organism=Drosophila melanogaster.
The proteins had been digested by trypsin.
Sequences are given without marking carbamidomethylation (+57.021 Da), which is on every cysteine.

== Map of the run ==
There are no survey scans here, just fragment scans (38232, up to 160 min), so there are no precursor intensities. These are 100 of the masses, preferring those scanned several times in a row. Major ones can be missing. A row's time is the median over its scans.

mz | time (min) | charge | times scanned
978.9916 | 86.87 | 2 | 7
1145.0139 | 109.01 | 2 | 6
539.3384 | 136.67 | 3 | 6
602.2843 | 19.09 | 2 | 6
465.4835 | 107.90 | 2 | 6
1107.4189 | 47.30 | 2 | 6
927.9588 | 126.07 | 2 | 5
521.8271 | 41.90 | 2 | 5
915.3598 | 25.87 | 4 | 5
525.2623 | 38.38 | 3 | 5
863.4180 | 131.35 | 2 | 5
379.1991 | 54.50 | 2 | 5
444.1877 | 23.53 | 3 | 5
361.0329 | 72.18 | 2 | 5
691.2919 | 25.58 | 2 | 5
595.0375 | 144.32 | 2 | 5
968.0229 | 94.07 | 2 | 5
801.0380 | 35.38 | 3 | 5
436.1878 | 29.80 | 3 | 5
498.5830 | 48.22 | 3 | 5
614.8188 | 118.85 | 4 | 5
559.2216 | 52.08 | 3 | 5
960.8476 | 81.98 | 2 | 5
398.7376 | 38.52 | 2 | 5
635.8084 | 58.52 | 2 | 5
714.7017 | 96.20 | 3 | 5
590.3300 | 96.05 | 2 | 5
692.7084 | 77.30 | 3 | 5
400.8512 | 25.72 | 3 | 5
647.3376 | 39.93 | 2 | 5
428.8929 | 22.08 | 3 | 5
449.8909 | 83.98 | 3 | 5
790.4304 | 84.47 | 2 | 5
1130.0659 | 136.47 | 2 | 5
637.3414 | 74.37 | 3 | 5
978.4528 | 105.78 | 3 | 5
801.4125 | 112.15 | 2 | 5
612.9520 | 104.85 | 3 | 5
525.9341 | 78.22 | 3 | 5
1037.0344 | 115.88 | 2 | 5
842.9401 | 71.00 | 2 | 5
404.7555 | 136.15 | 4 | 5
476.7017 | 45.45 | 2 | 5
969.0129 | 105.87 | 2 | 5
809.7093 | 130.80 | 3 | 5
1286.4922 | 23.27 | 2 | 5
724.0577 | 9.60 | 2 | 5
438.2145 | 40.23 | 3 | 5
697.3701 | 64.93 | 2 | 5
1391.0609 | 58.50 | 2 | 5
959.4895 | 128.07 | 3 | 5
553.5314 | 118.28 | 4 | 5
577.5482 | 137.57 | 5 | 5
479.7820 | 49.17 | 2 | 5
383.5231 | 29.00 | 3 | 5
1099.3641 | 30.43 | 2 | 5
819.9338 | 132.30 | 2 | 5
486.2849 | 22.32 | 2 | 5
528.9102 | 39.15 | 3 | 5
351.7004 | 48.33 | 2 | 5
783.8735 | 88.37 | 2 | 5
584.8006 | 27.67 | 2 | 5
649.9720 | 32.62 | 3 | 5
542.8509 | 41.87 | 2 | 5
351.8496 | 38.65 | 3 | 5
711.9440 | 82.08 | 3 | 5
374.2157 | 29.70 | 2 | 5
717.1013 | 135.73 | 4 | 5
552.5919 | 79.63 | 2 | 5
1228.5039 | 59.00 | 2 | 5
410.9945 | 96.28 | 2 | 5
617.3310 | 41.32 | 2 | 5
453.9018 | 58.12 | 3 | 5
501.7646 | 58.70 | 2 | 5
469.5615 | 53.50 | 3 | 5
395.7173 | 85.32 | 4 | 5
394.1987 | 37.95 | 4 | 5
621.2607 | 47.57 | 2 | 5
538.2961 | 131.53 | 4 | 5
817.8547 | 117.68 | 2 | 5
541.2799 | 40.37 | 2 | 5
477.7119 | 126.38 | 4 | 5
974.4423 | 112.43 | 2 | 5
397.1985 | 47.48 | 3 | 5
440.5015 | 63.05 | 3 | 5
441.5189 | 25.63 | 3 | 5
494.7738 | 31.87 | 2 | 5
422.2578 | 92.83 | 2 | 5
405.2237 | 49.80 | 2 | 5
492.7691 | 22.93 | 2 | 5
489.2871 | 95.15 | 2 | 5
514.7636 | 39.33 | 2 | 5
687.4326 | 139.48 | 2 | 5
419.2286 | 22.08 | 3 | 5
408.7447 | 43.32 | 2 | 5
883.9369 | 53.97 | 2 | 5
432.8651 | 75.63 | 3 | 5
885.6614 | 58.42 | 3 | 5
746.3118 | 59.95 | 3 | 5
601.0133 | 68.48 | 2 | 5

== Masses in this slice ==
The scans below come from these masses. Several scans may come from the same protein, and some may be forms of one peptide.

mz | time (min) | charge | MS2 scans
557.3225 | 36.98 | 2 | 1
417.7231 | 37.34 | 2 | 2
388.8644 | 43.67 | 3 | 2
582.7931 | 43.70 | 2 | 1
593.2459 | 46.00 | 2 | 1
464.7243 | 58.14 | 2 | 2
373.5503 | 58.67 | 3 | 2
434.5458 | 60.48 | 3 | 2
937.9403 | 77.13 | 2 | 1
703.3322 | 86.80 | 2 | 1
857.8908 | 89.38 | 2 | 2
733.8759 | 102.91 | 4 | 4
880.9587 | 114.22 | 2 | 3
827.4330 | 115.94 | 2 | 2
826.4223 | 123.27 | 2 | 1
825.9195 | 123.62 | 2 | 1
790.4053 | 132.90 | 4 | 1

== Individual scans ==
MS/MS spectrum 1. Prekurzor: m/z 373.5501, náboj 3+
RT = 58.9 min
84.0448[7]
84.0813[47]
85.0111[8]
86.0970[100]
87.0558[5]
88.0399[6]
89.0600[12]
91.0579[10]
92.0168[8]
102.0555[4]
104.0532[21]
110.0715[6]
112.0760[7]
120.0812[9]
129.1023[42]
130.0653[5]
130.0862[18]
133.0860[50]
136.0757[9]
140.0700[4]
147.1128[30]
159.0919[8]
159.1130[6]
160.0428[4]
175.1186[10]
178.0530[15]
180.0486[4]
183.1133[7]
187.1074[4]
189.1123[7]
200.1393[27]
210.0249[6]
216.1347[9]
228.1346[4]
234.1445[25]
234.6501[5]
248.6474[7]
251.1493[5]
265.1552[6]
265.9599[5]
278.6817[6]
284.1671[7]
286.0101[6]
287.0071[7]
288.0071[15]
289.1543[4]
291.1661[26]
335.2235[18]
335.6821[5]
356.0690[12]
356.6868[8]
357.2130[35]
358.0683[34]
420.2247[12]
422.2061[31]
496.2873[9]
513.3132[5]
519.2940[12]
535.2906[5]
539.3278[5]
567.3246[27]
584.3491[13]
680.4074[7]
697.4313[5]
Peptide call: KRVEAIMGSK
How sure: 0.99
Other possibilities: n/a
Source protein: Protein hu-li tai shao (hts, Q02645)
Identified fragments:
147.1128  y1
234.1445  y2
291.1661  y3
422.2061  y4
535.2906  y5
513.3132  b4
584.3491  b5
697.4313  b6
129.1023  y1-18
130.0862  y1-17
216.1347  y2-18
496.2873  b4-17
248.6474  b4-17(2+)
567.3246  b5-17
284.1671  b5-17(2+)
680.4074  b6-17
84.0448  E-18 immonium
84.0813  K-17 immonium
86.0970  L/I immonium
102.0555  E immonium
104.0532  M immonium

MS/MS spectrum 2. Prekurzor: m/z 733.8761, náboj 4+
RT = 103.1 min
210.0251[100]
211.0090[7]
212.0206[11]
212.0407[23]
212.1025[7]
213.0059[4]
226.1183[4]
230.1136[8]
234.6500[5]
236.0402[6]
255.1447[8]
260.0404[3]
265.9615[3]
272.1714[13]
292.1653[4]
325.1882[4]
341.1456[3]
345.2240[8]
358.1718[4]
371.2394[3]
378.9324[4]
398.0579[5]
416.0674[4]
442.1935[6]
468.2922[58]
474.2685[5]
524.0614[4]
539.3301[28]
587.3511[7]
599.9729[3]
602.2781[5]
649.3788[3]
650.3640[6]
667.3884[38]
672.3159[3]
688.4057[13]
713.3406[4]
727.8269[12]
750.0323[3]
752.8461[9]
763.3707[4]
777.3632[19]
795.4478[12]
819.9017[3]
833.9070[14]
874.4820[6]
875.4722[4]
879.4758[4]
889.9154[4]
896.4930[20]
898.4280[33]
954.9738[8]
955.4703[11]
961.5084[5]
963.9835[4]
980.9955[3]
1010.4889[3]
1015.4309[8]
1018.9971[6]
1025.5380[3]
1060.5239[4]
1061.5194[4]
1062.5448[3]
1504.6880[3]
Peptide call: KYPQSEPETEHQVIEIQTQQAPVPR
How sure: 0.99
Other possibilities: n/a
Source protein: Protein hu-li tai shao (hts, Q02645)
Identified fragments:
272.1714  y2
371.2394  y3
468.2922  y4
234.6500  y4(2+)
539.3301  y5
667.3884  y6
795.4478  y7
896.4930  y8
292.1653  b2
727.8269  b12(2+)
777.3632  b13(2+)
833.9070  b14(2+)
898.4280  b15(2+)
954.9738  b16(2+)
1018.9971  b17(2+)
255.1447  y2-17
650.3640  y6-17
879.4758  y8-17
358.1718  b6-18(2+)
889.9154  b15-17(2+)
1010.4889  b17-17(2+)
1060.5239  b18-18(2+)
212.1025  internal QT-18
226.1183  internal PQ
230.1136  internal QT
442.1935  internal PQSE
955.4703  b16(2+) isotope

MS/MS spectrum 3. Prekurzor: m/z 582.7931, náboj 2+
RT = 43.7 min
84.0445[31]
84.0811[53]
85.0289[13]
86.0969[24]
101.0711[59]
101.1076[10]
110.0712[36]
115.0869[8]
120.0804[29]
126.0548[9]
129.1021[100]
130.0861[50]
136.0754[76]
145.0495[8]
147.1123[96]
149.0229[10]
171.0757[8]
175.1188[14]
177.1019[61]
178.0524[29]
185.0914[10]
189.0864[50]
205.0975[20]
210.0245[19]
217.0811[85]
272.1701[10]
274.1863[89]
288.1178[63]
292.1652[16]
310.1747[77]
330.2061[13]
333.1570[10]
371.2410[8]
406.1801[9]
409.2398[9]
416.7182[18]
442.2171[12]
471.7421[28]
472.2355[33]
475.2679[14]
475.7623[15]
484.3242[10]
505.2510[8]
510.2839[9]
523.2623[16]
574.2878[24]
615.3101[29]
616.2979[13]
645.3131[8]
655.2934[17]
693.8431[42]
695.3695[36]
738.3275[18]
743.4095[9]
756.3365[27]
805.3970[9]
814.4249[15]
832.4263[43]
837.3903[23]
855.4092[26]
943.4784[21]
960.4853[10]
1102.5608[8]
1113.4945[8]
Peptide call: GFQHNATVYK
How sure: 0.99
Other possibilities: n/a
Source protein: Protein hu-li tai shao (hts, Q02645)
Identified fragments:
147.1123  y1
310.1747  y2
409.2398  y3
510.2839  y4
695.3695  y6
832.4263  y7
416.7182  y7(2+)
960.4853  y8
205.0975  b2
333.1570  b3
655.2934  b6
756.3365  b7
855.4092  b8
129.1021  y1-18
130.0861  y1-17
292.1652  y2-18
814.4249  y7-18
471.7421  y8-18(2+)
472.2355  y8-17(2+)
738.3275  b7-18
837.3903  b8-18
177.1019  a2
84.0445  Q-17 immonium
84.0811  K-17 immonium
101.0711  Q immonium
101.1076  K immonium
110.0712  H immonium
120.0804  F immonium
136.0754  Y immonium

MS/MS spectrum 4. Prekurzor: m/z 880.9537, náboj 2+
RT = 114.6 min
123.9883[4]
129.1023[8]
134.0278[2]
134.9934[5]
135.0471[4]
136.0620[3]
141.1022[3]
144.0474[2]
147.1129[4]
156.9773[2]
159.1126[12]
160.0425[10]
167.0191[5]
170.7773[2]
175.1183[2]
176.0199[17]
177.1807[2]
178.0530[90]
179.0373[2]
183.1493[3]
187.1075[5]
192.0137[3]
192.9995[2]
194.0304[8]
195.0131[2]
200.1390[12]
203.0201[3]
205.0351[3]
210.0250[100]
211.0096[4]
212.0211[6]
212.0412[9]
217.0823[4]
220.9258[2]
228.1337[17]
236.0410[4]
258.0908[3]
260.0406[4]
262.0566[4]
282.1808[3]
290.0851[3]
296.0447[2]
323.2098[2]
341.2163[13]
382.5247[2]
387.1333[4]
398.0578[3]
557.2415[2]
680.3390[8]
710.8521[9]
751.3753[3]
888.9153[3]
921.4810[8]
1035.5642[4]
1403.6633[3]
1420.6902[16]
Peptide call: NLLPCELGLAGQNAYK
How sure: 0.90
Other possibilities: n/a
Source protein: Triosephosphate isomerase (Tpi, P29613)
Identified fragments:
147.1129  y1
680.3390  y6
751.3753  y7
921.4810  y9
1420.6902  y13
710.8521  y13(2+)
228.1337  b2
341.2163  b3
129.1023  y1-18
1403.6633  y13-17
323.2098  b3-18
200.1390  a2
387.1333  internal PCE
557.2415  internal PCELG

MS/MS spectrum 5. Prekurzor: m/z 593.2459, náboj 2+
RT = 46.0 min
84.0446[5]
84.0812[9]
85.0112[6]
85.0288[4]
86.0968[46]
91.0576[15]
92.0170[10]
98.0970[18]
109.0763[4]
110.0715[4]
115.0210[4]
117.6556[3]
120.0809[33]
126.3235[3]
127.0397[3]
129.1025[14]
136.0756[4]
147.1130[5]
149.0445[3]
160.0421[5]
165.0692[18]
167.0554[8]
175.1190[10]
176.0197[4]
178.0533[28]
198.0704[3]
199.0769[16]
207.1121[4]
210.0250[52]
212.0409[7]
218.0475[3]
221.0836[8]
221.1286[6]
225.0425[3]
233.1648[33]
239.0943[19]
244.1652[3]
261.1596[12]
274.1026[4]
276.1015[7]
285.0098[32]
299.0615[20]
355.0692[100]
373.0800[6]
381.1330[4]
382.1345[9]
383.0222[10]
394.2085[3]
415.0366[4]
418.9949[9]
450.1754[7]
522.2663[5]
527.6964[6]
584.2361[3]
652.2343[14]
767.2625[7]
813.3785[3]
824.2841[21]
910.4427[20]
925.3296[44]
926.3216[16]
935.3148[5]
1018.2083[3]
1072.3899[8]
Peptide call: IFTGDSDCDR
How sure: 0.99
Other possibilities: n/a
Source protein: Phosrestin-2 (Arr1, P15372)
Identified fragments:
175.1190  y1
450.1754  y3
652.2343  y5
767.2625  y6
824.2841  y7
925.3296  y8
1072.3899  y9
261.1596  b2
527.6964  y9-18(2+)
233.1648  a2
584.2361  precursor-18(2+)
274.1026  internal TGD
86.0968  L/I immonium
120.0809  F immonium

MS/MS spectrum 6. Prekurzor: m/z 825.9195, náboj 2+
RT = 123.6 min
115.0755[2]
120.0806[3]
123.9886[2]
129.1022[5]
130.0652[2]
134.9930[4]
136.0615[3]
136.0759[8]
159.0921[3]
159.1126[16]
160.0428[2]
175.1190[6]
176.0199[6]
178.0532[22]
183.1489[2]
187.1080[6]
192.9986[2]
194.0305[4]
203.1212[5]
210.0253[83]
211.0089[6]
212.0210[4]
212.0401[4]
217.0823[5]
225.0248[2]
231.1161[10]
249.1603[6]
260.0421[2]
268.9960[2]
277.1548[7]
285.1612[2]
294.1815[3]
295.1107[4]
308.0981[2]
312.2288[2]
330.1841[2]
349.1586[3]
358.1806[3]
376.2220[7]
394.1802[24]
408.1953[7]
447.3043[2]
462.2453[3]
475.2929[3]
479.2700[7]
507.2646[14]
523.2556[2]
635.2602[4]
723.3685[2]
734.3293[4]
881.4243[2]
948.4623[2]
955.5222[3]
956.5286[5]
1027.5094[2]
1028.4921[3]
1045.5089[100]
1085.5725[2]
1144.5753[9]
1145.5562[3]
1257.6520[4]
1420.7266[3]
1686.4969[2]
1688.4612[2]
Peptide call: VMYLVPTLVANCDR
How sure: 0.99
Other possibilities: n/a
Source protein: Phosrestin-2 (Arr1, P15372)
Identified fragments:
175.1190  y1
635.2602  y5
734.3293  y6
948.4623  y8
1045.5089  y9
523.2556  y9(2+)
1144.5753  y10
1257.6520  y11
1420.7266  y12
231.1161  b2
394.1802  b3
507.2646  b4
1027.5094  y9-18
1028.4921  y9-17
203.1212  a2
479.2700  a4
249.1603  internal YL-28
277.1548  internal YL
295.1107  internal MY
376.2220  internal YLV
408.1953  internal MYL
136.0759  Y immonium

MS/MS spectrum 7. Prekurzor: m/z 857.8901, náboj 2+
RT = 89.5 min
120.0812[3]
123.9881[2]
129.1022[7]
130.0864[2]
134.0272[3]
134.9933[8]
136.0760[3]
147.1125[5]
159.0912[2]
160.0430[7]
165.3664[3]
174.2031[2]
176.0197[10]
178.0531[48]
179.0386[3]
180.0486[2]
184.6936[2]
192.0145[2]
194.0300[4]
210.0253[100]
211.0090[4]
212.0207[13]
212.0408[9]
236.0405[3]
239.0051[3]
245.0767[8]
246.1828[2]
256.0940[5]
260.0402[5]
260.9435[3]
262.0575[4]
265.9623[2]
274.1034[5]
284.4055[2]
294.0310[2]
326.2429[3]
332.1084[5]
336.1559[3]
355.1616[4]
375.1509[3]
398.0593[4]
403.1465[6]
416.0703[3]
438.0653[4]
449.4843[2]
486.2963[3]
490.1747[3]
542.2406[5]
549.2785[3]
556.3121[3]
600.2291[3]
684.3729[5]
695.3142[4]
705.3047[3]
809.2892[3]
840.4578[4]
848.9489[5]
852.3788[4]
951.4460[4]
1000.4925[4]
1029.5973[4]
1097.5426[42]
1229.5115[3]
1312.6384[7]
Peptide call: ASDESQPCGVQYFVK
How sure: 0.99
Other possibilities: n/a
Source protein: Phosrestin-2 (Arr1, P15372)
Identified fragments:
147.1125  y1
246.1828  y2
556.3121  y4
684.3729  y5
840.4578  y7
1000.4925  y8
1097.5426  y9
549.2785  y9(2+)
1312.6384  y11
274.1034  b3
403.1465  b4
490.1747  b5
129.1022  y1-18
130.0864  y1-17
256.0940  b3-18
600.2291  b6-18
375.1509  a4
332.1084  internal SDE
542.2406  internal PCGVQ
705.3047  internal PCGVQY
120.0812  F immonium
136.0760  Y immonium

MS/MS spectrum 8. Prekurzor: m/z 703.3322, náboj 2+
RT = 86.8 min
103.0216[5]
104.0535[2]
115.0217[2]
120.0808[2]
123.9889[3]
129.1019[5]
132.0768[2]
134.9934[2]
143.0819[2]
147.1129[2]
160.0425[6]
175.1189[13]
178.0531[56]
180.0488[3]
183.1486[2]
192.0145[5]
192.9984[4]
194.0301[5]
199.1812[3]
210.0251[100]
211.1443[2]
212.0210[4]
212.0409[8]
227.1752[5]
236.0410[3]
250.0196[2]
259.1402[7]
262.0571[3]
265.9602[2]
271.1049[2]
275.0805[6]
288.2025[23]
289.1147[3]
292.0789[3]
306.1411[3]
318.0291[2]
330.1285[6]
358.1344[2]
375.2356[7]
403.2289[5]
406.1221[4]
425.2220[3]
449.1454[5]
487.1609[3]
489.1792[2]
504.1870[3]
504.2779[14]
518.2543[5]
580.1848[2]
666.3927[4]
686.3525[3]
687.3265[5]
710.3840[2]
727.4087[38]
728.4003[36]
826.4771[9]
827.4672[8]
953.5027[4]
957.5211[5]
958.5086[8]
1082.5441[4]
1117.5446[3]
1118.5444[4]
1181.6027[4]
Peptide call: SSNCMVPINDIR
How sure: 0.99
Other possibilities: n/a
Source protein: Protein hu-li tai shao (hts, Q02645)
Identified fragments:
175.1189  y1
288.2025  y2
403.2289  y3
727.4087  y6
826.4771  y7
957.5211  y8
1117.5446  y9
289.1147  b3
449.1454  b4
580.1848  b5
710.3840  y6-17
271.1049  b3-18
406.1221  internal NCM
104.0535  M immonium
1118.5444  y9 isotope

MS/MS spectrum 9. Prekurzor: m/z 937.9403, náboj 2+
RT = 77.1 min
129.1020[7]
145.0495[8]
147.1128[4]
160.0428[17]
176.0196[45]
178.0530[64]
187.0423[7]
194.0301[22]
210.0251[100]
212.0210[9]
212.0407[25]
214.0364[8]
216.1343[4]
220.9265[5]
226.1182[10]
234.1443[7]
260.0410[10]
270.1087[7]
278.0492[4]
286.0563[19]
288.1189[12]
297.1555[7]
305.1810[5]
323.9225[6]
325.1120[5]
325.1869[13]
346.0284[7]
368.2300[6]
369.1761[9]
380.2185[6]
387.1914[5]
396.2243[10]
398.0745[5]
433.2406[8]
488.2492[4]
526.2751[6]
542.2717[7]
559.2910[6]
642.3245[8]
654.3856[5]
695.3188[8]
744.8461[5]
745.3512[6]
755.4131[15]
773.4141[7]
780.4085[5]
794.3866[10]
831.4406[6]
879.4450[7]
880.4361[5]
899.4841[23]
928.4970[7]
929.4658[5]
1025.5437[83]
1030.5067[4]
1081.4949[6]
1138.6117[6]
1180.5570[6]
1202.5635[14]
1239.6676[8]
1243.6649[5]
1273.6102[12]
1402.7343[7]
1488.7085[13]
Peptide call: DATVSQAGDHVVMMGAASK
How sure: 0.99
Other possibilities: n/a
Source protein: Protein hu-li tai shao (hts, Q02645)
Identified fragments:
147.1128  y1
234.1443  y2
305.1810  y3
433.2406  y5
695.3188  y7
794.3866  y8
1030.5067  y10
1202.5635  y12
1273.6102  y13
1488.7085  y15
744.8461  y15(2+)
880.4361  y18(2+)
288.1189  b3
387.1914  b4
1081.4949  b11
1180.5570  b12
129.1020  y1-18
216.1343  y2-18
270.1087  b3-18
369.1761  b4-18
745.3512  y15(2+) isotope

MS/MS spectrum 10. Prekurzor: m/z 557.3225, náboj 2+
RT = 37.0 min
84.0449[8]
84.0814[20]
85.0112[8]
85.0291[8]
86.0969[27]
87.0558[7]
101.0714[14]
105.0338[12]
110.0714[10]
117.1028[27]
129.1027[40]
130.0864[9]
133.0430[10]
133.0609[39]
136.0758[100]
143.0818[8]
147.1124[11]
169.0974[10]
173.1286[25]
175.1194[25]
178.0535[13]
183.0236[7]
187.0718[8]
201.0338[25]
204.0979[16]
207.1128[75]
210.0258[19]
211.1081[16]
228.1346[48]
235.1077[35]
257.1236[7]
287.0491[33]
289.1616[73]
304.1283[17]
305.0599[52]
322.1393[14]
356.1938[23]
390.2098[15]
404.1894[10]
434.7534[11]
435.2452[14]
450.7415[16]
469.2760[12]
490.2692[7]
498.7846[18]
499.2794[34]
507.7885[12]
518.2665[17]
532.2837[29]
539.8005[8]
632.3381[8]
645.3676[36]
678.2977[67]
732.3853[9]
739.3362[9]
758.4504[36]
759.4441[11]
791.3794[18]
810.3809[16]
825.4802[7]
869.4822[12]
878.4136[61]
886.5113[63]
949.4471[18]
Peptide call: VQQLIKDNR
How sure: 0.99
Other possibilities: n/a
Source protein: Protein hu-li tai shao (hts, Q02645)
Identified fragments:
175.1194  y1
289.1616  y2
404.1894  y3
532.2837  y4
645.3676  y5
758.4504  y6
886.5113  y7
507.7885  y8(2+)
228.1346  b2
356.1938  b3
469.2760  b4
825.4802  b7
869.4822  y7-17
434.7534  y7-18(2+)
435.2452  y7-17(2+)
498.7846  y8-18(2+)
499.2794  y8-17(2+)
211.1081  b2-17
84.0449  Q-17 immonium
84.0814  K-17 immonium
86.0969  L/I immonium
87.0558  N immonium
101.0714  Q immonium
Another precursor seems to contribute: YASICQSQR/2 at m/z 556.76, with b2 235.1077, b3 322.1393, y3 390.2098, y4 518.2665, y5 678.2977, y6 791.3794, y7 878.4136, y8 949.4471

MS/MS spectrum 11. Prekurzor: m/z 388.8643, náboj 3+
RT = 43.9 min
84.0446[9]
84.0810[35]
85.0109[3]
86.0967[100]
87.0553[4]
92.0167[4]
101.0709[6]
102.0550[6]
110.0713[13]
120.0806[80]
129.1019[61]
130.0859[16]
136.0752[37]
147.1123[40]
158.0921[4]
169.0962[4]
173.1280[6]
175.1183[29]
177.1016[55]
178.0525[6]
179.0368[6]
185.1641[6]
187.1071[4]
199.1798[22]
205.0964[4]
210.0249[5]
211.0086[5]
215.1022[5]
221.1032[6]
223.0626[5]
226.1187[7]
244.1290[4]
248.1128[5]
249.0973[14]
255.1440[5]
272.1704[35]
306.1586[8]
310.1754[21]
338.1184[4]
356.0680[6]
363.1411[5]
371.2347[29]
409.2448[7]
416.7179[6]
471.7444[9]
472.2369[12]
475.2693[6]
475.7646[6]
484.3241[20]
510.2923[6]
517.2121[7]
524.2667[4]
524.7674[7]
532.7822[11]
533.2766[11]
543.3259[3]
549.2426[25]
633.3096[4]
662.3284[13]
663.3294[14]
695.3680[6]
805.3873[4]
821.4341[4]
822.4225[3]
Same neutral mass as scan 3, at another charge and at about the same time. The peaks in common include scan 3's b2, y1, y2, y3, y4, y6 and y7(2+).
Peptide call: GFQHNATVYK
How sure: 0.99
Other possibilities: n/a
Source protein: Protein hu-li tai shao (hts, Q02645)
Identified fragments:
147.1123  y1
310.1754  y2
409.2448  y3
510.2923  y4
695.3680  y6
416.7179  y7(2+)
205.0964  b2
129.1019  y1-18
130.0859  y1-17
471.7444  y8-18(2+)
472.2369  y8-17(2+)
177.1016  a2
84.0446  Q-17 immonium
84.0810  K-17 immonium
87.0553  N immonium
101.0709  Q immonium
110.0713  H immonium
120.0806  F immonium
136.0752  Y immonium

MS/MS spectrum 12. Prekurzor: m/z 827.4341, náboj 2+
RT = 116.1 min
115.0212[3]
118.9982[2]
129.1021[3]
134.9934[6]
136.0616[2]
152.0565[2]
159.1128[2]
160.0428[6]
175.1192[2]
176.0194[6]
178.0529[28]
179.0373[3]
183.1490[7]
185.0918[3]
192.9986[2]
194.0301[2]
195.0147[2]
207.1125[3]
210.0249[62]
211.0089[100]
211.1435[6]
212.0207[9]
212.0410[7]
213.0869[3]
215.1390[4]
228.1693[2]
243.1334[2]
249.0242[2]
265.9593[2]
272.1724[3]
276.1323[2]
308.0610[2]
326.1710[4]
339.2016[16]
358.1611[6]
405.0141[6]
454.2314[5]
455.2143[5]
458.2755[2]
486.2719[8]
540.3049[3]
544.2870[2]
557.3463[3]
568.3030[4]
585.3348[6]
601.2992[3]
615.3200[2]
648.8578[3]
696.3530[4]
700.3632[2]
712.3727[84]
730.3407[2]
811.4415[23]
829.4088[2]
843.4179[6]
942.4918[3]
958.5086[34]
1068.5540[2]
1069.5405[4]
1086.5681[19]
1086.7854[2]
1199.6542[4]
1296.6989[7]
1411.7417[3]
Peptide call: IEDPLQFVPAGTNPR
How sure: 0.99
Other possibilities: n/a
Source protein: Protein hu-li tai shao (hts, Q02645)
Identified fragments:
175.1192  y1
272.1724  y2
544.2870  y5
615.3200  y6
712.3727  y7
811.4415  y8
958.5086  y9
1086.5681  y10
1199.6542  y11
1296.6989  y12
648.8578  y12(2+)
1411.7417  y13
243.1334  b2
358.1611  b3
455.2143  b4
568.3030  b5
696.3530  b6
843.4179  b7
942.4918  b8
1068.5540  y10-18
1069.5405  y10-17
215.1390  a2
540.3049  a5
326.1710  internal DPL
339.2016  internal PLQ
454.2314  internal DPLQ
486.2719  internal PLQF
585.3348  internal PLQFV

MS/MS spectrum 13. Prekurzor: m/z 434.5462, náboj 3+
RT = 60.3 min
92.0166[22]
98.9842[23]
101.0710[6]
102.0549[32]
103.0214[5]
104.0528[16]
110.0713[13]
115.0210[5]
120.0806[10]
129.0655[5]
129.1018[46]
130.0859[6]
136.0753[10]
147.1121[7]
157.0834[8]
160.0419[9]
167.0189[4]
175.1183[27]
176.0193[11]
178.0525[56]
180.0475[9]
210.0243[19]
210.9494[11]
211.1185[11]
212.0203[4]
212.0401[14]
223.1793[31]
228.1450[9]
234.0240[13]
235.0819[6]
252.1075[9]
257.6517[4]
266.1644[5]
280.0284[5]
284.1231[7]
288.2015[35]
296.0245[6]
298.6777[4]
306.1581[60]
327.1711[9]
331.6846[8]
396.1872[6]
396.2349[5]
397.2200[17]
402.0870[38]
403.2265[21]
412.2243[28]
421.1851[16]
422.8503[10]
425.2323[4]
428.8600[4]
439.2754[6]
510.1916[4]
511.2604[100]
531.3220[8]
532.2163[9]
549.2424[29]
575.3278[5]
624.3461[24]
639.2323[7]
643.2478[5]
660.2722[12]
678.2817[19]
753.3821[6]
Peptide call: ARPADIEQDMR
How sure: 0.99
Other possibilities: n/a
Source protein: Protein hu-li tai shao (hts, Q02645)
Identified fragments:
175.1183  y1
306.1581  y2
421.1851  y3
549.2424  y4
678.2817  y5
396.1872  y6(2+)
228.1450  b2
396.2349  b4
511.2604  b5
624.3461  b6
753.3821  b7
532.2163  y4-17
660.2722  y5-18
211.1185  b2-17
284.1231  internal PAD
101.0710  Q immonium
102.0549  E immonium
104.0528  M immonium

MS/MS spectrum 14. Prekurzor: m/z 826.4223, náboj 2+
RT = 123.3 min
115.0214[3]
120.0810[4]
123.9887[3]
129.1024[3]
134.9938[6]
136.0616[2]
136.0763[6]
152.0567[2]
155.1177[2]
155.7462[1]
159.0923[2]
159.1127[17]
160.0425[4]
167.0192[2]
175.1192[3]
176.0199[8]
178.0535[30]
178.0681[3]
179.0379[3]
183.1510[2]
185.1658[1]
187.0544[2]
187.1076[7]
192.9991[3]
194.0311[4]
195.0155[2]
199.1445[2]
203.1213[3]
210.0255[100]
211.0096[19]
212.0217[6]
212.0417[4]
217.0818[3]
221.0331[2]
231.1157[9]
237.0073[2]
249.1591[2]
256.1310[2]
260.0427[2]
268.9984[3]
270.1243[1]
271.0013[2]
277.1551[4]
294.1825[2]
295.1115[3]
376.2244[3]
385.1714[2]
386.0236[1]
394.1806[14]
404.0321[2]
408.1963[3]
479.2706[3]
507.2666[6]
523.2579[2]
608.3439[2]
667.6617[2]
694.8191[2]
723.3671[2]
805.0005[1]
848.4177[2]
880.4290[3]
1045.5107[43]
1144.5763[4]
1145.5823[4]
Peptide call: VMYLVPTLVANCDR selected as M+1
How sure: 0.55
Other possibilities: none of these 0.45
Source protein: Phosrestin-2 (Arr1, P15372), if the peptide is right
Identified fragments:
175.1192  y1
1045.5107  y9
523.2579  y9(2+)
1144.5763  y10
231.1157  b2
394.1806  b3
507.2666  b4
203.1213  a2
479.2706  a4
376.2244  internal YLV
408.1963  internal MYL
136.0763  Y immonium
1145.5823  y10 isotope

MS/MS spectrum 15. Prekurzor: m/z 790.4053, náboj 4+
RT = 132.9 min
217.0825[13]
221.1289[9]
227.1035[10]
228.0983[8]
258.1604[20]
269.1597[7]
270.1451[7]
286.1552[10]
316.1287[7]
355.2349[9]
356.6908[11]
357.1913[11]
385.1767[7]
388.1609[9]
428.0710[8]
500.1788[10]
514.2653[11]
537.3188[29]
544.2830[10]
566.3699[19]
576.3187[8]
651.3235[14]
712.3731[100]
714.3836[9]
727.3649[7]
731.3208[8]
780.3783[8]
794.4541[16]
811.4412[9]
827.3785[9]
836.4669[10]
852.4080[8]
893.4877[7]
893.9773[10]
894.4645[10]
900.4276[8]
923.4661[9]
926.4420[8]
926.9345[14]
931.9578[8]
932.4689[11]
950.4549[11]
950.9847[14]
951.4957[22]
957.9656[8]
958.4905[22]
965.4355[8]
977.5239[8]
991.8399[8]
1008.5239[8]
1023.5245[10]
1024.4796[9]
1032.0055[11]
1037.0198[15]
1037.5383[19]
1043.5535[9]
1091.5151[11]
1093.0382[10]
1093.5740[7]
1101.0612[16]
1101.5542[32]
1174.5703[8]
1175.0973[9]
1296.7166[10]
Compared with scan 12, this peptide measures about 1504.74 Da heavier. Shared peaks include that scan's y5, y7, y8 and y12.
Peptide call: WVAEGSPTHSTPVRIEDPLQFVPAGTNPR
How sure: 0.90
Other possibilities: n/a
Source protein: Protein hu-li tai shao (hts, Q02645)
Identified fragments:
544.2830  y5
712.3731  y7
356.6908  y7(2+)
811.4412  y8
1296.7166  y12
958.4905  y27(3+)
286.1552  b2
357.1913  b3
965.4355  b9
931.9578  b17(2+)
1037.0198  b19(2+)
1101.0612  b20(2+)
258.1604  a2
514.2653  internal RIED
1101.5542  b20(2+) isotope

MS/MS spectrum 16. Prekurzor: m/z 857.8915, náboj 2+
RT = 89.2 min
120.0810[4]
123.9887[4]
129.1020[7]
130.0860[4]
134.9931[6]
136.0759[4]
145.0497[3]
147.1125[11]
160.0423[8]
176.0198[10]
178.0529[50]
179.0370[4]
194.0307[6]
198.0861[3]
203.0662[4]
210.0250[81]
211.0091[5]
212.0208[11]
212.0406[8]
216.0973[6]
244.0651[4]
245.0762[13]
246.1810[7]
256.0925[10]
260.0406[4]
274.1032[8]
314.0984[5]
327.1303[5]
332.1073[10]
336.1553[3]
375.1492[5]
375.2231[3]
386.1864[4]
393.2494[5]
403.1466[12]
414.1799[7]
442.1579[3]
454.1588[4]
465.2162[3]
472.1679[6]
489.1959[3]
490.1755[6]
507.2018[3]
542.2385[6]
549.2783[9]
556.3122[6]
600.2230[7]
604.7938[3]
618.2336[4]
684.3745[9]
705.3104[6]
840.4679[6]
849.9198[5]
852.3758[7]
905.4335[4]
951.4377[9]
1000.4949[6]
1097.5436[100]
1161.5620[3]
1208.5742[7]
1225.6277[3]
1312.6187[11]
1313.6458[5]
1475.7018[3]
The same precursor as scan 7 and at about the same time. Recurring here: scan 7's y2, y4, y5, y7, y8, y9, y9(2+) and y11.
Peptide call: ASDESQPCGVQYFVK
How sure: 0.99
Other possibilities: n/a
Source protein: Phosrestin-2 (Arr1, P15372)
Identified fragments:
147.1125  y1
246.1810  y2
393.2494  y3
556.3122  y4
684.3745  y5
840.4679  y7
1000.4949  y8
1097.5436  y9
549.2783  y9(2+)
1225.6277  y10
1312.6187  y11
274.1032  b3
403.1466  b4
490.1755  b5
618.2336  b6
129.1020  y1-18
130.0860  y1-17
1208.5742  y10-17
604.7938  y10-17(2+)
256.0925  b3-18
472.1679  b5-18
600.2230  b6-18
375.1492  a4
198.0861  internal SQ-18
203.0662  internal SD
216.0973  internal SQ
245.0762  internal DE
314.0984  internal SDE-18
332.1073  internal SDE
414.1799  internal PCGV
542.2385  internal PCGVQ
120.0810  F immonium
136.0759  Y immonium

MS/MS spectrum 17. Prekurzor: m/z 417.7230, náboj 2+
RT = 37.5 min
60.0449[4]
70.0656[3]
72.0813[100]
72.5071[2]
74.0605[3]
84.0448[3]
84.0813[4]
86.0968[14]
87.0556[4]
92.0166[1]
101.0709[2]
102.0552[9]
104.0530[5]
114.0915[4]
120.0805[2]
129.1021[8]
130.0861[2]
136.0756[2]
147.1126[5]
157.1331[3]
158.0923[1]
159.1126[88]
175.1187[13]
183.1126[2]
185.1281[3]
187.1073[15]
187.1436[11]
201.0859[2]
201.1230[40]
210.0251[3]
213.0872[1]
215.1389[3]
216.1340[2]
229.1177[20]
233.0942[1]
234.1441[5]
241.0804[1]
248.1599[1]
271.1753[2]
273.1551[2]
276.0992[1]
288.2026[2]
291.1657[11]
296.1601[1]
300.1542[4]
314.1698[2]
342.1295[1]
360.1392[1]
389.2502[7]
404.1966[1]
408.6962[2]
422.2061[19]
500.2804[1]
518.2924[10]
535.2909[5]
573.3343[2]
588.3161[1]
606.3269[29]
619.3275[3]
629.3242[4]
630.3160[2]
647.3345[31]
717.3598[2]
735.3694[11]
Relative to scan 1, this peptide measures about 284.20 Da lighter. Shared peaks include that scan's y1, y2, y3, y4 and y5. Shifted by that mass: scan 1's b4 to 229.1177 (b2 here), b5 to 300.1542 (b3 here).
Peptide call: VEAIMGSK
How sure: 0.99
Other possibilities: n/a
Source protein: Protein hu-li tai shao (hts, Q02645)
Identified fragments:
147.1126  y1
234.1441  y2
291.1657  y3
422.2061  y4
535.2909  y5
606.3269  y6
735.3694  y7
229.1177  b2
300.1542  b3
129.1021  y1-18
130.0861  y1-17
216.1340  y2-18
273.1551  y3-18
404.1966  y4-18
588.3161  y6-18
717.3598  y7-18
201.1230  a2
157.1331  internal AI-28
185.1281  internal AI
201.0859  internal EA
276.0992  internal MGS
296.1601  internal EAI-18
314.1698  internal EAI
60.0449  S immonium
72.0813  V immonium
84.0448  E-18 immonium
84.0813  K-17 immonium
86.0968  L/I immonium
102.0552  E immonium
104.0530  M immonium

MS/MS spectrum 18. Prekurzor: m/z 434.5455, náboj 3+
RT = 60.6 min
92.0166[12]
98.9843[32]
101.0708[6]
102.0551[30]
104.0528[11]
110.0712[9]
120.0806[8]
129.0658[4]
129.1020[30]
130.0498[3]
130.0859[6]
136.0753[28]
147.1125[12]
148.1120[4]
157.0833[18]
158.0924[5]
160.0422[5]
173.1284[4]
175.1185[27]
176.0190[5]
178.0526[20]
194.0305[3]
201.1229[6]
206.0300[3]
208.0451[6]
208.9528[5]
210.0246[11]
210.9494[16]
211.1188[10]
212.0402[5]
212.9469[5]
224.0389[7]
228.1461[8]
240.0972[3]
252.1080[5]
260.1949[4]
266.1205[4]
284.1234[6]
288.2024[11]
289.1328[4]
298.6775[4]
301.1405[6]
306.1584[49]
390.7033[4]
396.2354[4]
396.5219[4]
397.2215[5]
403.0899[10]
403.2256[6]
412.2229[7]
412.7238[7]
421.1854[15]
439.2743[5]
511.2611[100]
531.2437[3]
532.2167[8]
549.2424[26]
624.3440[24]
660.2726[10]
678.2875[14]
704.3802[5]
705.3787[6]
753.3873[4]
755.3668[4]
The same precursor as scan 13 and at about the same time. The peaks in common include scan 13's b5, b6, b7, y1, y2, y3, y4 and y5.
Peptide call: ARPADIEQDMR
How sure: 0.99
Other possibilities: n/a
Source protein: Protein hu-li tai shao (hts, Q02645)
Identified fragments:
175.1185  y1
306.1584  y2
421.1854  y3
549.2424  y4
678.2875  y5
228.1461  b2
396.2354  b4
511.2611  b5
624.3440  b6
753.3873  b7
158.0924  y1-17
289.1328  y2-17
532.2167  y4-17
266.1205  y4-18(2+)
660.2726  y5-18
211.1188  b2-17
284.1234  internal PAD
101.0708  Q immonium
102.0551  E immonium
104.0528  M immonium

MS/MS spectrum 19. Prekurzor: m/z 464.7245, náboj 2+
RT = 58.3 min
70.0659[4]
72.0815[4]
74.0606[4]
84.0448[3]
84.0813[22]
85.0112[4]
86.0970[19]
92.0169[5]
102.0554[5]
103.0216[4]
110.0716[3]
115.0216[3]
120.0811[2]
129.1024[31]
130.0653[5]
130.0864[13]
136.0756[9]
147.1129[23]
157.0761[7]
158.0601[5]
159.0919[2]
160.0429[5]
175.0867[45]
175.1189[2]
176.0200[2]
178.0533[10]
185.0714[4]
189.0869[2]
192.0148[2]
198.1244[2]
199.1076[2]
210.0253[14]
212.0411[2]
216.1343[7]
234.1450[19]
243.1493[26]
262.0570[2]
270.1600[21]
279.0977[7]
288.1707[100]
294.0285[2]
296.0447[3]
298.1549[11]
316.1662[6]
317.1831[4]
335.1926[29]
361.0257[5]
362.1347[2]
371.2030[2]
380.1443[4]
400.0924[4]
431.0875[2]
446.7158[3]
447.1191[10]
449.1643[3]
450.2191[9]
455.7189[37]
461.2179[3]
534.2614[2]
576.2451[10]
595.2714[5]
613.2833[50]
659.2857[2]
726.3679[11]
Peptide call: W(ox)IYDTSK
How sure: 0.90
Other possibilities: n/a
Identified fragments:
147.1129  y1
234.1450  y2
335.1926  y3
450.2191  y4
613.2833  y5
726.3679  y6
316.1662  b2
129.1024  y1-18
130.0864  y1-17
216.1343  y2-18
317.1831  y3-18
595.2714  y5-18
298.1549  b2-18
461.2179  b3-18
576.2451  b4-18
175.0867  a1
288.1707  a2
455.7189  precursor-18(2+)
189.0869  internal TS
279.0977  internal YD
362.1347  internal YDT-18
380.1443  internal YDT
74.0606  T immonium
84.0813  K-17 immonium
86.0970  L/I immonium
136.0756  Y immonium
159.0919  W immonium

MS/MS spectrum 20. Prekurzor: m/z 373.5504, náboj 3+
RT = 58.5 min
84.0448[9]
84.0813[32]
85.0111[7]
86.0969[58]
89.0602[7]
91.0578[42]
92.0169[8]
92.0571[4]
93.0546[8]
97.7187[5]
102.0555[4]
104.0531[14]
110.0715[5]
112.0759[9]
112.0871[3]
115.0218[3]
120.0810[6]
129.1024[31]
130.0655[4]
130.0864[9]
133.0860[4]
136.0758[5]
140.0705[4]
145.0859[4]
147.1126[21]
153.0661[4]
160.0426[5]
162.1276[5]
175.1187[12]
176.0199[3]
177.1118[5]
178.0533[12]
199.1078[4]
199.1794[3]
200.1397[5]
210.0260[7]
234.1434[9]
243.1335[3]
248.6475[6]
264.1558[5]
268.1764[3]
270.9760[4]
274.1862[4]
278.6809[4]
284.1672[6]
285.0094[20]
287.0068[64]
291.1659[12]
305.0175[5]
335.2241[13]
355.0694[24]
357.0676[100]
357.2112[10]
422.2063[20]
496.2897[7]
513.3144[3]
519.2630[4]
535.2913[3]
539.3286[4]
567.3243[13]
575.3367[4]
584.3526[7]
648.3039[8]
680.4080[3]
The same precursor as scan 1 and at about the same time. Recurring here: scan 1's b4, b5, y1, y2, y3, y4 and y5.
Peptide call: KRVEAIMGSK
How sure: 0.99
Other possibilities: n/a
Source protein: Protein hu-li tai shao (hts, Q02645)
Identified fragments:
147.1126  y1
234.1434  y2
291.1659  y3
422.2063  y4
535.2913  y5
513.3144  b4
584.3526  b5
129.1024  y1-18
130.0864  y1-17
268.1764  b2-17
496.2897  b4-17
248.6475  b4-17(2+)
567.3243  b5-17
284.1672  b5-17(2+)
680.4080  b6-17
84.0448  E-18 immonium
84.0813  K-17 immonium
86.0969  L/I immonium
102.0555  E immonium
104.0531  M immonium
112.0871  R-17 immonium

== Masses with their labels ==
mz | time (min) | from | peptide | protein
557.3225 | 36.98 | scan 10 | VQQLIKDNR | hts
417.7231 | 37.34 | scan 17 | VEAIMGSK | hts
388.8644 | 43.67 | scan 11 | GFQHNATVYK | hts
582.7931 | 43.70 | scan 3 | GFQHNATVYK | hts
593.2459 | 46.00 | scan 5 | IFTGDSDCDR | Arr1
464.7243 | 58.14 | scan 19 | W(ox)IYDTSK | -
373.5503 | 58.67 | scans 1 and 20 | KRVEAIMGSK | hts
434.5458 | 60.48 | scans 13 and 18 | ARPADIEQDMR | hts
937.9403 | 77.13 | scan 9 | DATVSQAGDHVVMMGAASK | hts
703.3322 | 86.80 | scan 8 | SSNCMVPINDIR | hts
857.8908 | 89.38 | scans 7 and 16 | ASDESQPCGVQYFVK | Arr1
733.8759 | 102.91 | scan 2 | KYPQSEPETEHQVIEIQTQQAPVPR | hts
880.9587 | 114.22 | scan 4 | NLLPCELGLAGQNAYK | Tpi
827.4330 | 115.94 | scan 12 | IEDPLQFVPAGTNPR | hts
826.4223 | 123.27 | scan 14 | VMYLVPTLVANCDR selected as M+1 (uncertain) | Arr1, if the peptide is right
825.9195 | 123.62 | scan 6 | VMYLVPTLVANCDR | Arr1
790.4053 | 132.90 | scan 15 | WVAEGSPTHSTPVRIEDPLQFVPAGTNPR | hts

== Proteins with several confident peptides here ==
- Scans 1, 2, 3, 8, 9, 10, 11, 12, 13, 15, 17, 18 and 20: 10 peptides of Protein hu-li tai shao (hts, Q02645). These scans cover residues 25-35, 41-50, 94-105, 473-501, 506-514, 541-559, 565-574 and 626-650 of its 1156 residues.
- Scans 5, 6, 7 and 16: 3 peptides of Phosrestin-2 (Arr1, P15372). These scans cover residues 132-156 and 272-285 of its 364 residues. Scan 14 may belong here too.